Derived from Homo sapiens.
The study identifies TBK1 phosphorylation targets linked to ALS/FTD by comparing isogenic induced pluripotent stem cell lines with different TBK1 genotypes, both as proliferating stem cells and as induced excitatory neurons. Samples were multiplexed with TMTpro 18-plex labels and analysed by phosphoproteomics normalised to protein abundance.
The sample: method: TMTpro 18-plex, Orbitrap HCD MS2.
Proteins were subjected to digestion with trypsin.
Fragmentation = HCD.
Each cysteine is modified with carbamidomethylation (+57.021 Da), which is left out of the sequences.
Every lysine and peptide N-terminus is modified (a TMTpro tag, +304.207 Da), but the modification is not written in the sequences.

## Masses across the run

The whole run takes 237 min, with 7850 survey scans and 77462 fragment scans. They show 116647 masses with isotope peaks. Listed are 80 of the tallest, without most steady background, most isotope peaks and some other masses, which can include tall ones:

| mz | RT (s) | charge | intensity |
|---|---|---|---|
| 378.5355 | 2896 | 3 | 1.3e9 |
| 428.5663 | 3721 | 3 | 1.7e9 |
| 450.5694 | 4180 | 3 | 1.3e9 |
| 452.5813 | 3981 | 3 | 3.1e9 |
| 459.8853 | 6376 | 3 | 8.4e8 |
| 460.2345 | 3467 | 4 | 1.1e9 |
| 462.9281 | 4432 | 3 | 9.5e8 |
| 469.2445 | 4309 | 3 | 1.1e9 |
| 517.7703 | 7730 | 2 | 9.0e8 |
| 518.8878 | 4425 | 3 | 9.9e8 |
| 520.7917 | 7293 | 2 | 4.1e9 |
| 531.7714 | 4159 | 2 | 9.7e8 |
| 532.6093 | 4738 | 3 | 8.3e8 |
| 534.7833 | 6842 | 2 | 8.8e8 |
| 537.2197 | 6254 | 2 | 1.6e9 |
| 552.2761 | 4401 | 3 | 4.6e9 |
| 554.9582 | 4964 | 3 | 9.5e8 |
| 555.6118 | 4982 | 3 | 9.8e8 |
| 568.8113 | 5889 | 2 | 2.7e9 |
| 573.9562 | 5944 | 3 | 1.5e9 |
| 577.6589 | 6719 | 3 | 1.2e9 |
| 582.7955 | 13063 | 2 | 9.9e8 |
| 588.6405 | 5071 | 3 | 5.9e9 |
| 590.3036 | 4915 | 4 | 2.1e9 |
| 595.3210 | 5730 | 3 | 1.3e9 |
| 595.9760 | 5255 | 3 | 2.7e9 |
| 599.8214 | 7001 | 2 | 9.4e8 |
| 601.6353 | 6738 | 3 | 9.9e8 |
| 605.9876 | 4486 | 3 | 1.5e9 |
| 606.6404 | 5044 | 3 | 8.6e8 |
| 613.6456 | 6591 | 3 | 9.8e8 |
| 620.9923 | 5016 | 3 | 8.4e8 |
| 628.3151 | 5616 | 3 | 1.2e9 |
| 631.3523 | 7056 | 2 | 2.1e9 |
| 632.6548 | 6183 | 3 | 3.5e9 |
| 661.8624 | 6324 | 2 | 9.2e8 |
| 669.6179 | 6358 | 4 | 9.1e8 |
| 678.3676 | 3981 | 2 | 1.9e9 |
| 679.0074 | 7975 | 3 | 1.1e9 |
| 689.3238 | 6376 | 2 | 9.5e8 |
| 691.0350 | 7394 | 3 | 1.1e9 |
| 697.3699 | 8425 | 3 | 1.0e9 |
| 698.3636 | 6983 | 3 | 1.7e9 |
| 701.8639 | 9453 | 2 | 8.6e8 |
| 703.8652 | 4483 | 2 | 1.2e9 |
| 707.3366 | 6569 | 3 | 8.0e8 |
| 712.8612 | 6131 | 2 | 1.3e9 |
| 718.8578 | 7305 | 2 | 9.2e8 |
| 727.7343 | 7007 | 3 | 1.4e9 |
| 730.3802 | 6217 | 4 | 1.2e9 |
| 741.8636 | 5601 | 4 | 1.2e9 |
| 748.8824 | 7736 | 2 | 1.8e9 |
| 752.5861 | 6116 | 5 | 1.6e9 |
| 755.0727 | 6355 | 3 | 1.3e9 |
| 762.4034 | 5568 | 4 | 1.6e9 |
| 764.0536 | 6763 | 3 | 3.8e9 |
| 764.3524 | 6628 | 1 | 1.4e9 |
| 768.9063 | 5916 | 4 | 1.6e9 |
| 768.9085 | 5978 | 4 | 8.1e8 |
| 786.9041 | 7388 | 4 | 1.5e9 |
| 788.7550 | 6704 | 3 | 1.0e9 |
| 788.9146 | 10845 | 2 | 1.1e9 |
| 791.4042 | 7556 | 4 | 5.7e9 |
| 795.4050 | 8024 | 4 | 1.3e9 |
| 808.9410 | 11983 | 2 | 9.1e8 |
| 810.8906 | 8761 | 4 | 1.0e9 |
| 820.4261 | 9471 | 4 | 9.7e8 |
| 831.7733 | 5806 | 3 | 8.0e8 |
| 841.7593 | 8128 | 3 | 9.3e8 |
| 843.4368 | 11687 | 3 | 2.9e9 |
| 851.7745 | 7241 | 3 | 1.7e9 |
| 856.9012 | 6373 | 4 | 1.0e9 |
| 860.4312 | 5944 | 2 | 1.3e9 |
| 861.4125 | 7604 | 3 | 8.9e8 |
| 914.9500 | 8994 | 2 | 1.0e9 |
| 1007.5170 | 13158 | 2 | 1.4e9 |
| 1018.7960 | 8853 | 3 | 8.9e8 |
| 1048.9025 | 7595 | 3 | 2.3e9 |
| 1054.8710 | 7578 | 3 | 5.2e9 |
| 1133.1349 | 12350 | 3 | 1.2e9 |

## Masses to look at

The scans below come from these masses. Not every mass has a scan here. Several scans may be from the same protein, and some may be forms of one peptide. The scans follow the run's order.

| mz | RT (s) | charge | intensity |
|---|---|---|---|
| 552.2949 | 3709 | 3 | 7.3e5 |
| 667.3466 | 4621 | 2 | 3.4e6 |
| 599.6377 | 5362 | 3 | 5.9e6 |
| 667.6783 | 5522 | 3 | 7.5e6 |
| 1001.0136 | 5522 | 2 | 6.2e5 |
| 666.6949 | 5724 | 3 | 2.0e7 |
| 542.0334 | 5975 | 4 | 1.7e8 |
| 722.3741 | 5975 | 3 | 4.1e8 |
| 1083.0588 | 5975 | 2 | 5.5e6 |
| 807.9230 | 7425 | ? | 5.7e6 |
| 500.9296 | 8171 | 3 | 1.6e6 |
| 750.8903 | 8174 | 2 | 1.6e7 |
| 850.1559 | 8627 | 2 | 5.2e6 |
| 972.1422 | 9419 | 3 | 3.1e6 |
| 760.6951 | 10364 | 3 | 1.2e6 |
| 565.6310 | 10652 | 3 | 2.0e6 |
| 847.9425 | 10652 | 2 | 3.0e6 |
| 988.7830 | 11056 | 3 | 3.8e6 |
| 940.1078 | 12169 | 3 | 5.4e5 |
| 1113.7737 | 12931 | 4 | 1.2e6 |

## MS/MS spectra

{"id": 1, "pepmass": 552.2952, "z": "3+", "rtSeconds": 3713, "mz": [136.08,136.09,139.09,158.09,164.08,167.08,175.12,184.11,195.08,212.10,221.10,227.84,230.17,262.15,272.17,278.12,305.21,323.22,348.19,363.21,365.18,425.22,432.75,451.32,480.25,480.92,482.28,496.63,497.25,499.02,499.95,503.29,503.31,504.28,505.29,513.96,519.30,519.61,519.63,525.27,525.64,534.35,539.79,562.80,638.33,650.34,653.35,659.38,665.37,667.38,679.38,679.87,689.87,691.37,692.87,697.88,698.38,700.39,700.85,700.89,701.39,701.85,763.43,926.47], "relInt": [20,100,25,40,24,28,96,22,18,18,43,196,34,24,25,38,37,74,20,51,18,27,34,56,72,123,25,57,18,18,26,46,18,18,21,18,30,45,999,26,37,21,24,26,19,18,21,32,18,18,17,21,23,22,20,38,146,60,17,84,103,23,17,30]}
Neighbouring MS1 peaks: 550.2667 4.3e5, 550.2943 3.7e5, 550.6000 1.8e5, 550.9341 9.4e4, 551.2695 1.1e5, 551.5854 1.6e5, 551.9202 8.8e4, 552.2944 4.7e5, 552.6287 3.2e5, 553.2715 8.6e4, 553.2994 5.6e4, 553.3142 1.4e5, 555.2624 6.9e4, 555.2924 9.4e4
Rank 1: no reliable match

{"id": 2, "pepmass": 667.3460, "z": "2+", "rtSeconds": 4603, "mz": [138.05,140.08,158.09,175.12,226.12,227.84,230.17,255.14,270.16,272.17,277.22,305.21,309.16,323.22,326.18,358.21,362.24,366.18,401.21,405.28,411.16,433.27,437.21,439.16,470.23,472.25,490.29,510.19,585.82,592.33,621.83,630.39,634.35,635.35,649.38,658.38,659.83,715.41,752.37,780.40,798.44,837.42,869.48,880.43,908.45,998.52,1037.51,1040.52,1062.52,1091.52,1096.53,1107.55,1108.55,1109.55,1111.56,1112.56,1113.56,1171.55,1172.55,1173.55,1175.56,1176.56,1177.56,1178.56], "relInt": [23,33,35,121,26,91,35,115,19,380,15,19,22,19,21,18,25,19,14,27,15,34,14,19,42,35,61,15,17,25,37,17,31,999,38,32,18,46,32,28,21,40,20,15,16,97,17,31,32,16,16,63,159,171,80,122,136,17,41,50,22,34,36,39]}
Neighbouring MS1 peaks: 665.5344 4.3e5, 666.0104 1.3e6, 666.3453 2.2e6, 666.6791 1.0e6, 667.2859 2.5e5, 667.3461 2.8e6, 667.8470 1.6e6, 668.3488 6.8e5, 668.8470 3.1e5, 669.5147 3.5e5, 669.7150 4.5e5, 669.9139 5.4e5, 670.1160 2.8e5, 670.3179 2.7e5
Rank 1: GAGPAGM[Oxidation]AEPR (99%)
Source protein: Serine/threonine-protein kinase WNK2 (WNK2, Q9Y3S1)
Peak labels: 175.12 y1 | 272.17 y2 | 401.21 y3 | 472.25 y4 | 362.24 b1 | 433.27 b2 | 490.29 b3 | 658.38 b5 | 715.41 b6 | 1062.52 b9 | 158.09 y1-NH3 | 255.14 y2-NH3 | 780.40 y8-CH4SO | 837.42 y9-CH4SO | 908.45 y10-CH4SO | 798.44 b7-CH4SO | 869.48 b8-CH4SO | 998.52 b9-CH4SO | 405.28 a2 | 630.39 a5 | 635.35 prec-CH4SO(2+) | 226.12 AGP internal | 305.21 cleaved tag

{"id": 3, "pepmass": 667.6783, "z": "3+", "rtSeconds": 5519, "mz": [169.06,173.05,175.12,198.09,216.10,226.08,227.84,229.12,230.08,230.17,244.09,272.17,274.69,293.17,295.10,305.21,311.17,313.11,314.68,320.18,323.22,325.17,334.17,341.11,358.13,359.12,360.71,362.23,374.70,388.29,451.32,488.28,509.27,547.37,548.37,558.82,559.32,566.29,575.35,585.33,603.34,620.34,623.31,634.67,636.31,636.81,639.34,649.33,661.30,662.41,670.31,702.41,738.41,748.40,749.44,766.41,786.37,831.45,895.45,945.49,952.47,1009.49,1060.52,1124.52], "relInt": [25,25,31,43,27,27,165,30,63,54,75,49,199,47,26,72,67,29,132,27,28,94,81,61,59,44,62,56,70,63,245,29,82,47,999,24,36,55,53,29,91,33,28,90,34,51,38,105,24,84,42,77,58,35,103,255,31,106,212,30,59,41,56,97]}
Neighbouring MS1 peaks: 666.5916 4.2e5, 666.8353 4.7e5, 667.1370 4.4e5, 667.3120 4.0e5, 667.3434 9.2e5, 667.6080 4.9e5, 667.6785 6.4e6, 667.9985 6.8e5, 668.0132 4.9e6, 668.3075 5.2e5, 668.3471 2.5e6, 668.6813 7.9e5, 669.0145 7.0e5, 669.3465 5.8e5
Rank 1: GM[Oxidation]GTVEGGDQSNPK (99%)
Source protein: Treacle protein (TCOF1, Q13428)
Peak labels: 451.32 y1 | 548.37 y2 | 274.69 y2(2+) | 662.41 y3 | 749.44 y4 | 362.23 b1 | 509.27 b2 | 566.29 b3 | 766.41 b5 | 895.45 b6 | 952.47 b7 | 1009.49 b8 | 1124.52 b9 | 603.34 b4-CH4SO | 649.33 b4-H2O | 702.41 b5-CH4SO | 748.40 b5-H2O | 831.45 b6-CH4SO | 945.49 b8-CH4SO | 1060.52 b9-CH4SO | 738.41 a5 | 173.05 GD internal | 198.09 QS-H2O internal | 216.10 QS internal | 229.12 VE internal | 230.08 GGD internal | 244.09 DQ internal | 358.13 GGDQ internal | 359.12 EGGD internal | 305.21 cleaved tag

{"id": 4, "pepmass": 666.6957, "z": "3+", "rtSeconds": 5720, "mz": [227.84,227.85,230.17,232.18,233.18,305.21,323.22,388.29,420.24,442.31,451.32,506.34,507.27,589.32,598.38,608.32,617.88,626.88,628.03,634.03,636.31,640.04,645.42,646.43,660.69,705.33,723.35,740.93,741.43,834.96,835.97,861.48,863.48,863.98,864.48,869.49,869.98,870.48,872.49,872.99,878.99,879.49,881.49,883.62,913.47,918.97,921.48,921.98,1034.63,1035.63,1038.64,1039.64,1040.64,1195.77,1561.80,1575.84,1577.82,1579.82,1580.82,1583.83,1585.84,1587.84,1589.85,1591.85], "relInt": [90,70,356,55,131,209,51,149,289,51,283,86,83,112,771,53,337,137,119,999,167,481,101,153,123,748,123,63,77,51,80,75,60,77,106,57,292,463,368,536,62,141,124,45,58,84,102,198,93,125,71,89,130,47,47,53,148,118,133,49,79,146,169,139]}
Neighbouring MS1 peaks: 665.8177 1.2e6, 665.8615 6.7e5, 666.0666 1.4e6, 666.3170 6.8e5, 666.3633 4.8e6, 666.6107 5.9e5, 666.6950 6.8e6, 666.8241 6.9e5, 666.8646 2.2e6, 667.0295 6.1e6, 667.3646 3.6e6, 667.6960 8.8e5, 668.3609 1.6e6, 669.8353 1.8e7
Rank 1: DSES[Phospho]PSQKK (98%)
Source protein: Treacle protein (TCOF1, Q13428)
Peak labels: 451.32 y1 | 883.62 y2 | 442.31 y2(2+) | 506.34 y3(2+) | 1195.77 y5 | 598.38 y5(2+) | 420.24 b1 | 507.27 b2 | 636.31 b3 | 1561.80 y8-NH3 | 740.93 y8-H3PO4(2+) | 705.33 b4-H3PO4 | 608.32 a3 | 634.03 prec-H3PO4(3+) | 660.69 prec-H2O(3+) | 305.21 cleaved tag | 741.43 y8-H3PO4(2+) iso1

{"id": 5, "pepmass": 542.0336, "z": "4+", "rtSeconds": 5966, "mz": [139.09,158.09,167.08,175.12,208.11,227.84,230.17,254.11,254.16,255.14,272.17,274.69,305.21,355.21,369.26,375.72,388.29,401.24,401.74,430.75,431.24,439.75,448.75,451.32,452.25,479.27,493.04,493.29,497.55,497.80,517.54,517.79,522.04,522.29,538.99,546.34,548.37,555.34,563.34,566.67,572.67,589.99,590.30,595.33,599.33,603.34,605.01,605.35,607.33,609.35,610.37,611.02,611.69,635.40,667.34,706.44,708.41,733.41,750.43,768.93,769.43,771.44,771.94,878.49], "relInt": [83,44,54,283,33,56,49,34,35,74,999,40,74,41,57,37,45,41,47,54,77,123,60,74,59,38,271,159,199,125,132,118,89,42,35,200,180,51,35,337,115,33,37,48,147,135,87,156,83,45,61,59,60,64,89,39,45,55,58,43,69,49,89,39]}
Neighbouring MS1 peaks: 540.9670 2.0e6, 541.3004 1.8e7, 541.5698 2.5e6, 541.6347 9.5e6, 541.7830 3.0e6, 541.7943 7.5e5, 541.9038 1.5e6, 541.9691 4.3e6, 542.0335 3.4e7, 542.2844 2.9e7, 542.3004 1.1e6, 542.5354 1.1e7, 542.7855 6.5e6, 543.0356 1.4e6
Rank 1: KLS[Phospho]GDQPAART[Phospho]PR (99%)
Source protein: Treacle protein (TCOF1, Q13428)
Peak labels: 175.12 y1 | 272.17 y2 | 369.26 b1(2+) | 595.33 b5(2+) | 158.09 y1-NH3 | 254.16 y2-H2O | 255.14 y2-NH3 | 355.21 y3-H3PO4 | 750.43 y7-H3PO4 | 375.72 y7-H3PO4(2+) | 878.49 y8-H3PO4 | 439.75 y8-H3PO4(2+) | 546.34 b5-H3PO4(2+) | 610.37 b6-H3PO4(2+) | 517.54 prec-H3PO4(4+) | 305.21 cleaved tag | 517.79 prec-H3PO4(4+) iso1

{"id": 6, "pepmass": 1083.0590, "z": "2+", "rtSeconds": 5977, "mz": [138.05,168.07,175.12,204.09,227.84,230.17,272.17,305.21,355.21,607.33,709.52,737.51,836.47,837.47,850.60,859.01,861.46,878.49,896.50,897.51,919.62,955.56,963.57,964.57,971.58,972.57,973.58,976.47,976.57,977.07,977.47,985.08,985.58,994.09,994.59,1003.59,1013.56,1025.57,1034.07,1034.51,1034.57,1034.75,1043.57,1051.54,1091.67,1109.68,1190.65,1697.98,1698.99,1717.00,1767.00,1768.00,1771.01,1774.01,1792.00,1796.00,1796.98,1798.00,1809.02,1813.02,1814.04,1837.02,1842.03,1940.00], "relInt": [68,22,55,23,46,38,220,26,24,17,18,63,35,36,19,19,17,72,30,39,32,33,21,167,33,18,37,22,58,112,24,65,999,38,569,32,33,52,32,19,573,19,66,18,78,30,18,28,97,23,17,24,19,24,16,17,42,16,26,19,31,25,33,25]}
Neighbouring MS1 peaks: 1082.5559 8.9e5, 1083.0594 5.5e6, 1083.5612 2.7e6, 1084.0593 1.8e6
Rank 1: KLS[Phospho]GDQPAART[Phospho]PR (90%)
Source protein: Treacle protein (TCOF1, Q13428)
Peak labels: 175.12 y1 | 272.17 y2 | 976.47 y8 | 737.51 b1 | 850.60 b2 | 355.21 y3-H3PO4 | 878.49 y8-H3PO4 | 919.62 b3-H3PO4 | 1091.67 b5-H3PO4 | 709.52 a1 | 1034.07 prec-H3PO4(2+) | 305.21 cleaved tag | 977.47 y8 iso1

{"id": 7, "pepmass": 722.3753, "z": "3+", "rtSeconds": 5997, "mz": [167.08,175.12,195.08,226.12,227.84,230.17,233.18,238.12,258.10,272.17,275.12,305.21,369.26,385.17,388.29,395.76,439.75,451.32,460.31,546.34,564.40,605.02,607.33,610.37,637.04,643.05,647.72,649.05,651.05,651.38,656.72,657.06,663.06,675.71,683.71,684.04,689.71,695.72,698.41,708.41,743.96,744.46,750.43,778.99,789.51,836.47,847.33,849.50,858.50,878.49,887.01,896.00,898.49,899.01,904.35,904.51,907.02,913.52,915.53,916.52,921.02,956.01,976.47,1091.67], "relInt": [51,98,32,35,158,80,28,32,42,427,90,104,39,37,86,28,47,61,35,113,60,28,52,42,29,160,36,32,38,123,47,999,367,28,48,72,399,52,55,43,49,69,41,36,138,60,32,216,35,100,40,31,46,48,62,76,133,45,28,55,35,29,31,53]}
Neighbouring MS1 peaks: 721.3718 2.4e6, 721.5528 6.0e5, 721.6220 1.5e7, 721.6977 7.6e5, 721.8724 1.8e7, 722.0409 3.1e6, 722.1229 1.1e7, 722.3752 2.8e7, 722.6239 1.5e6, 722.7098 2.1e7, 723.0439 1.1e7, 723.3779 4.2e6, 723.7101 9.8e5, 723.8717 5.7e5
Same neutral mass as scan 6, in a different charge state and at about the same time. Recurring here: scan 6's y1, y2 and y8.
Rank 1: KLS[Phospho]GDQPAART[Phospho]PR (99%)
Source protein: Treacle protein (TCOF1, Q13428)
Peak labels: 175.12 y1 | 272.17 y2 | 976.47 y8 | 369.26 b1(2+) | 750.43 y7-H3PO4 | 878.49 y8-H3PO4 | 439.75 y8-H3PO4(2+) | 460.31 b3-H3PO4(2+) | 1091.67 b5-H3PO4 | 546.34 b5-H3PO4(2+) | 610.37 b6-H3PO4(2+) | 898.49 b11-H3PO4(2+) | 689.71 prec-H3PO4(3+) | 305.21 cleaved tag

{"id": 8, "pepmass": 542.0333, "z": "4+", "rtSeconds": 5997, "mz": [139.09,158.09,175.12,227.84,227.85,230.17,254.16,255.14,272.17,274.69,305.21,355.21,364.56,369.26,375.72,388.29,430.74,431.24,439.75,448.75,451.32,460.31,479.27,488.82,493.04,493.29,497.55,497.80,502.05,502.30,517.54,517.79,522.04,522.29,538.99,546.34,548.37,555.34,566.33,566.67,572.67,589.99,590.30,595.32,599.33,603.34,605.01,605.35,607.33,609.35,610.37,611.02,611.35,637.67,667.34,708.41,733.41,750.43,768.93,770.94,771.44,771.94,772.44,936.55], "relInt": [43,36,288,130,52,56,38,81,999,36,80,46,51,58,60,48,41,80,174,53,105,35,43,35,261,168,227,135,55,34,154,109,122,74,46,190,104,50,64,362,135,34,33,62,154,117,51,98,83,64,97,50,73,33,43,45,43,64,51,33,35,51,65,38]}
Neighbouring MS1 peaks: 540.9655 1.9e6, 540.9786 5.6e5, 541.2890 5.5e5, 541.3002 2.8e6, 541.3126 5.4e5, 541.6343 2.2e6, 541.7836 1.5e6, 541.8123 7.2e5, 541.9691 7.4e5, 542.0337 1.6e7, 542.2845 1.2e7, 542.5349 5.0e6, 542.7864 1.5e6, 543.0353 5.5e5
Same neutral mass as scan 7, in a different charge state and at about the same time. Shared peaks include scan 7's b1(2+), y1 and y2.
Rank 1: KLS[Phospho]GDQPAART[Phospho]PR (99%)
Source protein: Treacle protein (TCOF1, Q13428)
Peak labels: 175.12 y1 | 272.17 y2 | 369.26 b1(2+) | 595.32 b5(2+) | 158.09 y1-NH3 | 254.16 y2-H2O | 255.14 y2-NH3 | 355.21 y3-H3PO4 | 750.43 y7-H3PO4 | 375.72 y7-H3PO4(2+) | 439.75 y8-H3PO4(2+) | 460.31 b3-H3PO4(2+) | 488.82 b4-H3PO4(2+) | 546.34 b5-H3PO4(2+) | 610.37 b6-H3PO4(2+) | 517.54 prec-H3PO4(4+) | 305.21 cleaved tag | 517.79 prec-H3PO4(4+) iso1

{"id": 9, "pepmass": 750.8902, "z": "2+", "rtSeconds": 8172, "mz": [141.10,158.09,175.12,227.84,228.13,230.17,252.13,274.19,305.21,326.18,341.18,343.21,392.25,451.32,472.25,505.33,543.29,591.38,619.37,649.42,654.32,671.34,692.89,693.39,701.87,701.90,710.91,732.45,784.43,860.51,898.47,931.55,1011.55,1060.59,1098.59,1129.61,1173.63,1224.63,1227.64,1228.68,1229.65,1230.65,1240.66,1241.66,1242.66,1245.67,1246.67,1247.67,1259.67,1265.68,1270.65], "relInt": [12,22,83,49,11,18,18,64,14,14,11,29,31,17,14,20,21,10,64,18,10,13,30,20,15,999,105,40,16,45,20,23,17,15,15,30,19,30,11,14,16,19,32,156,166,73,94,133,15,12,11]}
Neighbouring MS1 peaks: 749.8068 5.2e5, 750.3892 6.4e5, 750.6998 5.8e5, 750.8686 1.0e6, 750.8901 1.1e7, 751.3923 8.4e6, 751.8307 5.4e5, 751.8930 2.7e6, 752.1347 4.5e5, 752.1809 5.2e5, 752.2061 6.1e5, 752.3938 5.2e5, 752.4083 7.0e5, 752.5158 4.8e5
Rank 1: SLNLQAES[Phospho]VR (99%)
Source protein: Tyrosine-protein phosphatase non-receptor type 13 (PTPN13, Q12923)
Peak labels: 175.12 y1 | 274.19 y2 | 392.25 b1 | 505.33 b2 | 619.37 b3 | 732.45 b4 | 860.51 b5 | 931.55 b6 | 1060.59 b7 | 158.09 y1-NH3 | 343.21 y3-H3PO4 | 472.25 y4-H3PO4 | 543.29 y5-H3PO4 | 671.34 y6-H3PO4 | 784.43 y7-H3PO4 | 898.47 y8-H3PO4 | 1011.55 y9-H3PO4 | 1129.61 b8-H3PO4 | 1228.68 b9-H3PO4 | 591.38 a3 | 701.90 prec-H3PO4(2+) | 228.13 LN internal | 305.21 cleaved tag

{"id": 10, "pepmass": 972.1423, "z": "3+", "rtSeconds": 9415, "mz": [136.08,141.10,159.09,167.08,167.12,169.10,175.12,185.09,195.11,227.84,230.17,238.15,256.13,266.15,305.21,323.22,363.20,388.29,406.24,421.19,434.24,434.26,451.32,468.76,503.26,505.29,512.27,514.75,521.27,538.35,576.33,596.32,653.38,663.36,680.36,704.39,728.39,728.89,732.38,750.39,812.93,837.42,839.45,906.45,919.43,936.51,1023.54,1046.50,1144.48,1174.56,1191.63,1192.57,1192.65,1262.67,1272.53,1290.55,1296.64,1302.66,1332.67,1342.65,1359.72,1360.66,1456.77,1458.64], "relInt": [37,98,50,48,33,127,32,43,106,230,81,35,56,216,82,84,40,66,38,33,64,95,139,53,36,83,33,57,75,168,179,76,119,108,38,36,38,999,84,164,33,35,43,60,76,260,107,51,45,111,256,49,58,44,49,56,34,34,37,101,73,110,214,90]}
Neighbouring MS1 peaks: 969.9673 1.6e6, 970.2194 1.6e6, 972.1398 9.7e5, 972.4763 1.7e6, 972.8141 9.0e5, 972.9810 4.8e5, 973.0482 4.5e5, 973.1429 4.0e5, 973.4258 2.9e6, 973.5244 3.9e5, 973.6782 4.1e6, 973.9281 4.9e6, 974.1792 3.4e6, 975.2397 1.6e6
Rank 1: EAASSSS[Phospho]GTQPAPPAPASPWDSK (90%) / EAASSS[Phospho]SGTQPAPPAPASPWDSK (5%)
Source protein: Splicing factor, arginine/serine-rich 19 (SCAF1, Q9H7N4)
Peak labels under the best match: 451.32 y1 | 538.35 y2 | 653.38 y3 | 839.45 y4 | 936.51 y5 | 468.76 y5(2+) | 1023.54 y6 | 512.27 y6(2+) | 1191.63 y8 | 596.32 y8(2+) | 1262.67 y9 | 1359.72 y10 | 680.36 y10(2+) | 1456.77 y11 | 728.89 y11(2+) | 812.93 y13(2+) | 434.26 b1 | 505.29 b2 | 576.33 b3 | 663.36 b4 | 750.39 b5 | 837.42 b6 | 1290.55 b10 | 1458.64 b12 | 732.38 b5-H2O | 906.45 b7-H3PO4 | 1144.48 b9-H2O | 1192.57 b10-H3PO4 | 1272.53 b10-H2O | 1360.66 b12-H3PO4 | 141.10 PA-CO internal | 167.08 SP-H2O internal | 167.12 PP-CO internal | 169.10 PA internal | 185.09 SP internal | 195.11 PP internal | 256.13 PAS internal | 266.15 PAP internal | 363.20 PAPP internal | 434.24 PAPPA internal | 521.27 PPAPAS internal | 159.09 imm W | 305.21 cleaved tag

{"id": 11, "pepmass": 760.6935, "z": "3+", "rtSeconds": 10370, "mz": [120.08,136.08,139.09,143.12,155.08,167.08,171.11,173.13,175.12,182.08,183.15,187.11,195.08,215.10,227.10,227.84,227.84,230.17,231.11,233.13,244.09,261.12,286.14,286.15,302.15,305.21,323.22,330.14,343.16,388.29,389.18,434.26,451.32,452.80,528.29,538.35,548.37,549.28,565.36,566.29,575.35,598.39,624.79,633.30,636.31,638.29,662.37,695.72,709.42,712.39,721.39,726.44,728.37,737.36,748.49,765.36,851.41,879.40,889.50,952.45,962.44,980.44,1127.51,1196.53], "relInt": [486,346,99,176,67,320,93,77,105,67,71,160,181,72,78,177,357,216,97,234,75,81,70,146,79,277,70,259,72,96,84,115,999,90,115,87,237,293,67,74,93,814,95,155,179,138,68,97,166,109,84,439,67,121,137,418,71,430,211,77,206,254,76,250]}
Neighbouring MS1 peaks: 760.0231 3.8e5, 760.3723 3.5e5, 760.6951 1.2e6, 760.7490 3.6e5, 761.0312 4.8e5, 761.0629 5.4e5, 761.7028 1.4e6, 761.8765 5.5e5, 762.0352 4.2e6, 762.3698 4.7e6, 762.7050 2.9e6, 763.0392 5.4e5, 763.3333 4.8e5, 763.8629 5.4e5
Rank 1: EDSENTFS[Phospho]PYQFK (99%)
Source protein: Tyrosine-protein phosphatase non-receptor type 13 (PTPN13, Q12923)
Peak labels: 451.32 y1 | 598.39 y2 | 726.44 y3 | 889.50 y4 | 434.26 b1 | 549.28 b2 | 636.31 b3 | 765.36 b4 | 879.40 b5 | 980.44 b6 | 1127.51 b7 | 709.42 y3-NH3 | 528.29 y6-H3PO4(2+) | 962.44 b6-H2O | 1196.53 b8-H3PO4 | 737.36 a4 | 851.41 a5 | 952.45 a6 | 233.13 PY-CO internal | 244.09 EN internal | 261.12 PY internal | 389.18 PYQ internal | 120.08 imm F | 136.08 imm Y | 305.21 cleaved tag

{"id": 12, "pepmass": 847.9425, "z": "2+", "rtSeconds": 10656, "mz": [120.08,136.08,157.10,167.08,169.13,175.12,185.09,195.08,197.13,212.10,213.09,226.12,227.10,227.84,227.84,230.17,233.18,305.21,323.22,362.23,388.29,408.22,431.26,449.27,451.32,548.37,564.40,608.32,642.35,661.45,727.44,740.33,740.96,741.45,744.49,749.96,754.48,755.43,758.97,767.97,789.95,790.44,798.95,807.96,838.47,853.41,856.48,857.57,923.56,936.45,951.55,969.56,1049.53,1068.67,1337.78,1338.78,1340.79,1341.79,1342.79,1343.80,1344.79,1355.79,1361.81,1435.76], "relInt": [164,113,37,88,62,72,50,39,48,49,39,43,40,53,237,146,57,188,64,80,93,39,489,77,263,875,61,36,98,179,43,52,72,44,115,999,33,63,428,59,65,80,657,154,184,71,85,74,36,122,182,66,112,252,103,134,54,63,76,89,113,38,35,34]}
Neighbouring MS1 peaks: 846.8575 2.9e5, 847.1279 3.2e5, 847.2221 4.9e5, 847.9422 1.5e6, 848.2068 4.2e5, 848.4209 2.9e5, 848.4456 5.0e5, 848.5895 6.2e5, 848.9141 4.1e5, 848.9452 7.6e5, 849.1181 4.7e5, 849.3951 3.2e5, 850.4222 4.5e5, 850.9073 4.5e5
Rank 1: GS[Phospho]PNLT[Phospho]LPK (99%)
Source protein: Tyrosine-protein phosphatase non-receptor type 13 (PTPN13, Q12923)
Peak labels: 451.32 y1 | 548.37 y2 | 661.45 y3 | 362.23 b1 | 740.33 b4 | 853.41 b5 | 744.49 y4-H3PO4 | 857.57 y5-H3PO4 | 1068.67 y7-H3PO4 | 431.26 b2-H3PO4 | 642.35 b4-H3PO4 | 755.43 b5-H3PO4 | 936.45 b6-H3PO4 | 1049.53 b7-H3PO4 | 798.95 prec-H3PO4(2+) | 212.10 PN internal | 305.21 cleaved tag

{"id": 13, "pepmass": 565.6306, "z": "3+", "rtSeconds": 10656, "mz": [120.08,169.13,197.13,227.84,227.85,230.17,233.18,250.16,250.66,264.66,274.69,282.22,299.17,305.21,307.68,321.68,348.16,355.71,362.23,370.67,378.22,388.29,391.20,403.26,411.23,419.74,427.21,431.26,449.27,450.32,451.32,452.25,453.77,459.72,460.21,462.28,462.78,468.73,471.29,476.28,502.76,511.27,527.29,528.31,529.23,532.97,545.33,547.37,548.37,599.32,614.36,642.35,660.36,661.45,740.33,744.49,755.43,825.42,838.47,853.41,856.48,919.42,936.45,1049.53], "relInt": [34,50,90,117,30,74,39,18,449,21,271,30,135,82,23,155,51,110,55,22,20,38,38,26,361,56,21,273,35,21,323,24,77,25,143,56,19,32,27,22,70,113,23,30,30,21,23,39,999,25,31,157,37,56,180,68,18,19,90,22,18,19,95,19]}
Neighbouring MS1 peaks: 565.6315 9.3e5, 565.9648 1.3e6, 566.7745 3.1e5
Same neutral mass as scan 12, at another charge and at about the same time. Shared peaks include that scan's b1, b4, b5, y1, y2 and y3.
Rank 1: GS[Phospho]PNLT[Phospho]LPK (99%)
Source protein: Tyrosine-protein phosphatase non-receptor type 13 (PTPN13, Q12923)
Peak labels: 451.32 y1 | 548.37 y2 | 274.69 y2(2+) | 661.45 y3 | 362.23 b1 | 529.23 b2 | 740.33 b4 | 853.41 b5 | 744.49 y4-H3PO4 | 431.26 b2-H3PO4 | 528.31 b3-H3PO4 | 642.35 b4-H3PO4 | 755.43 b5-H3PO4 | 936.45 b6-H3PO4 | 1049.53 b7-H3PO4 | 825.42 a5 | 532.97 prec-H3PO4(3+) | 305.21 cleaved tag

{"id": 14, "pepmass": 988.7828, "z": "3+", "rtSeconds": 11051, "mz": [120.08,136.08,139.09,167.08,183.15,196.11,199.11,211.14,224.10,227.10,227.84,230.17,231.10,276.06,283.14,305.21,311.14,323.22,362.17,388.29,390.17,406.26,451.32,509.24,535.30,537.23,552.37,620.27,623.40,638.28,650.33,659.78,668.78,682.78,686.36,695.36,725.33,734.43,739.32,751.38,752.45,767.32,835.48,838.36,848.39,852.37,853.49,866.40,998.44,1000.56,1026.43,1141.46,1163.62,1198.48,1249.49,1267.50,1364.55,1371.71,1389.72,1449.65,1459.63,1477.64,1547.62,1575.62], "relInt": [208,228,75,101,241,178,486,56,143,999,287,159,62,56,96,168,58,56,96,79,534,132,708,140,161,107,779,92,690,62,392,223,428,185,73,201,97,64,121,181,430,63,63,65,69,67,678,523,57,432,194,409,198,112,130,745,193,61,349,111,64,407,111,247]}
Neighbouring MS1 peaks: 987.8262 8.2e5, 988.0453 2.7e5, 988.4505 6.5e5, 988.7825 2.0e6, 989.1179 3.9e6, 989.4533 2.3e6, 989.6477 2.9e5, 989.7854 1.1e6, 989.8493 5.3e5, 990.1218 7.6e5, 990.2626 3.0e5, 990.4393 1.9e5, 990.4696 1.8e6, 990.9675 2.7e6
Rank 1: TEDTDCDGS[Phospho]PLPEYFTEATK (99%)
Source protein: Tyrosine-protein phosphatase non-receptor type 13 (PTPN13, Q12923)
Peak labels: 451.32 y1 | 552.37 y2 | 623.40 y3 | 752.45 y4 | 853.49 y5 | 1000.56 y6 | 1163.62 y7 | 1389.72 y9 | 695.36 y9(2+) | 406.26 b1 | 535.30 b2 | 650.33 b3 | 751.38 b4 | 866.40 b5 | 1026.43 b6 | 1141.46 b7 | 1198.48 b8 | 1575.62 b11 | 734.43 y4-H2O | 835.48 y5-H2O | 1371.71 y9-H2O | 686.36 y9-H2O(2+) | 848.39 b5-H2O | 1267.50 b9-H3PO4 | 1364.55 b10-H3PO4 | 1477.64 b11-H3PO4 | 998.44 a6 | 1547.62 a11 | 183.15 PL-CO internal | 199.11 PE-CO internal | 211.14 PL internal | 227.10 PE internal | 231.10 TE internal | 276.06 DC internal | 283.14 YF-CO internal | 311.14 YF internal | 390.17 PEY internal | 537.23 PEYF internal | 638.28 PEYFT internal | 767.32 PEYFTE internal | 120.08 imm F | 136.08 imm Y | 305.21 cleaved tag

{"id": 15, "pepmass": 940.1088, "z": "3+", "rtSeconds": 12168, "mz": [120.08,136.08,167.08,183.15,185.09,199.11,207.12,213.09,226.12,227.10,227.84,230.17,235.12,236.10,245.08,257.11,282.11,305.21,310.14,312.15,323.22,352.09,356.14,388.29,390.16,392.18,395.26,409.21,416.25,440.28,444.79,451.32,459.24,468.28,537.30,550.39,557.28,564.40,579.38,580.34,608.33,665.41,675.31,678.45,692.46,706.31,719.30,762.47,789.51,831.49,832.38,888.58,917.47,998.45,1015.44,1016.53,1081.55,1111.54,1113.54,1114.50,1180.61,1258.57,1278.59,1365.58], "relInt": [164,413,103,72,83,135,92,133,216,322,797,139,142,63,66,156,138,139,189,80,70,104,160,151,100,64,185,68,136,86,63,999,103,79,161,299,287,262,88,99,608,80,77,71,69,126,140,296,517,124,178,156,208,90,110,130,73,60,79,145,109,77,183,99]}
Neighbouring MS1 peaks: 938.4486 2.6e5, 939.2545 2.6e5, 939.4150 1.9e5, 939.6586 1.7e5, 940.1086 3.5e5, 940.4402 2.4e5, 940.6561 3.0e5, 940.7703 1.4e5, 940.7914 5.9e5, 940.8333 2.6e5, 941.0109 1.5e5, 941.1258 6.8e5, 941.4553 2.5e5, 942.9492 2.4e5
Rank 1: YS[Phospho]APPDVYLDEAPSS[Phospho]PDVK (98%)
Source protein: Serine/threonine-protein kinase WNK2 (WNK2, Q9Y3S1)
Peak labels: 451.32 y1 | 550.39 y2 | 665.41 y3 | 762.47 y4 | 1113.54 y7 | 557.28 y7(2+) | 468.28 b1 | 706.31 b3 | 1015.44 b6 | 1114.50 b7 | 831.49 y5-H3PO4 | 416.25 y5-H3PO4(2+) | 537.30 b2-H3PO4 | 608.33 b3-H3PO4 | 917.47 b6-H3PO4 | 1016.53 b7-H3PO4 | 440.28 a1 | 310.14 PPD internal | 312.15 PDV internal | 352.09 PSS[Phospho] internal | 392.18 YLD internal | 409.21 PPDV internal | 136.08 imm Y | 305.21 cleaved tag

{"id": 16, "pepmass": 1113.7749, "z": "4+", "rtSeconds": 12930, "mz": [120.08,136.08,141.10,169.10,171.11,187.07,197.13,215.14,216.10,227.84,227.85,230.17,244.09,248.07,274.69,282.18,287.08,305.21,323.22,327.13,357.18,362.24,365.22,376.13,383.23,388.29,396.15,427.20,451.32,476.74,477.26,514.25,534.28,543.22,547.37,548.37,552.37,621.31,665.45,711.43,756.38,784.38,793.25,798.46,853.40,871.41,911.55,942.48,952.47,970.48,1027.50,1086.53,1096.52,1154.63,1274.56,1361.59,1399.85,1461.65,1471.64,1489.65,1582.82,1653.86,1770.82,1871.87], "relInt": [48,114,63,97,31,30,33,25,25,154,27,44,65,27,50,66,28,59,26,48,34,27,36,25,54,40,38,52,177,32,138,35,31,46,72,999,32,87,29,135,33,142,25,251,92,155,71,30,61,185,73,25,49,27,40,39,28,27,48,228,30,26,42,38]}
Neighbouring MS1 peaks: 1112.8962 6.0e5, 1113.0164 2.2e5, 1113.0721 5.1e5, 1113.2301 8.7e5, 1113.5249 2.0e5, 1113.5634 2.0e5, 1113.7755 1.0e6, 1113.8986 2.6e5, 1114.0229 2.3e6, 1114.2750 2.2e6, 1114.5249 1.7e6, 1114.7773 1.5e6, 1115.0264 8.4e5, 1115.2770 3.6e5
Rank 1: GN[Deamidated]GSYSVGSCSQPALTPNDS[Phospho]FSTVAGEEINEISYPK (90%)
Source protein: Tyrosine-protein phosphatase non-receptor type 13 (PTPN13, Q12923)
Peak labels: 451.32 y1 | 548.37 y2 | 274.69 y2(2+) | 711.43 y3 | 798.46 y4 | 911.55 y5 | 1154.63 y7 | 1582.82 y11 | 1653.86 y12 | 362.24 b1 | 477.26 b2 | 534.28 b3 | 621.31 b4 | 784.38 b5 | 871.41 b6 | 970.48 b7 | 1027.50 b8 | 1274.56 b10 | 1361.59 b11 | 1489.65 b12 | 1770.82 b15 | 1871.87 b16 | 853.40 b6-H2O | 952.47 b7-H2O | 1096.52 b9-H2O | 1471.64 b12-H2O | 756.38 a5 | 942.48 a7 | 1461.65 a12 | 141.10 PA-CO internal | 169.10 PA internal | 171.11 VA internal | 187.07 GE internal | 197.13 LT-H2O internal | 215.14 LT internal | 216.10 SQ internal | 244.09 NE internal | 248.07 SC internal | 282.18 PAL internal | 327.13 PND internal | 357.18 EIN internal | 376.13 CSQ internal | 383.23 PALT internal | 120.08 imm F | 136.08 imm Y | 305.21 cleaved tag

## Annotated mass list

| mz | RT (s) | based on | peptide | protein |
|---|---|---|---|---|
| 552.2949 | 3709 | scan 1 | unknown | - |
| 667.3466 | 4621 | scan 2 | GAGPAGM[Oxidation]AEPR | WNK2 |
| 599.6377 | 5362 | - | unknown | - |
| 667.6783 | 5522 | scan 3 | GM[Oxidation]GTVEGGDQSNPK | TCOF1 |
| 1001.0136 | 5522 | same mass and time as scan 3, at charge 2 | GM[Oxidation]GTVEGGDQSNPK | TCOF1 |
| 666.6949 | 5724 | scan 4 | DSES[Phospho]PSQKK | TCOF1 |
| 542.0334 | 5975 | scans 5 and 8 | KLS[Phospho]GDQPAART[Phospho]PR | TCOF1 |
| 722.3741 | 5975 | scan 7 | KLS[Phospho]GDQPAART[Phospho]PR | TCOF1 |
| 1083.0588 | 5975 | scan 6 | KLS[Phospho]GDQPAART[Phospho]PR | TCOF1 |
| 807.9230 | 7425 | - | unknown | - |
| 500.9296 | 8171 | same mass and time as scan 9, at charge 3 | SLNLQAES[Phospho]VR | PTPN13 |
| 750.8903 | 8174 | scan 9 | SLNLQAES[Phospho]VR | PTPN13 |
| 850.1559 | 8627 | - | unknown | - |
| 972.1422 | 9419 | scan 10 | EAASSSS[Phospho]GTQPAPPAPASPWDSK (site uncertain) | SCAF1 |
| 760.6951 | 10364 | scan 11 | EDSENTFS[Phospho]PYQFK | PTPN13 |
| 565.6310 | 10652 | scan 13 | GS[Phospho]PNLT[Phospho]LPK | PTPN13 |
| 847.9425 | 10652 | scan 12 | GS[Phospho]PNLT[Phospho]LPK | PTPN13 |
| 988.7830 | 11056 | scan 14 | TEDTDCDGS[Phospho]PLPEYFTEATK | PTPN13 |
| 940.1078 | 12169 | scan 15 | YS[Phospho]APPDVYLDEAPSS[Phospho]PDVK | WNK2 |
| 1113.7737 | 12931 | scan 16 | GN[Deamidated]GSYSVGSCSQPALTPNDS[Phospho]FSTVAGEEINEISYPK | PTPN13 |

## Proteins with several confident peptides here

- Scans 2 and 15: 2 peptides of Serine/threonine-protein kinase WNK2 (WNK2, Q9Y3S1). These scans cover residues 20-30 and 1804-1822 of its 2297 residues.
- Scans 3, 4, 5, 6, 7 and 8: 3 peptides of Treacle protein (TCOF1, Q13428). These scans cover residues 1348-1360, 1424-1437 and 1468-1476 of its 1488 residues.
- Scans 9, 11, 12, 13, 14 and 16: 5 peptides of Tyrosine-protein phosphatase non-receptor type 13 (PTPN13, Q12923). These scans cover residues 266-278, 890-899, 1986-2021, 2031-2039 and 2099-2118 of its 2485 residues.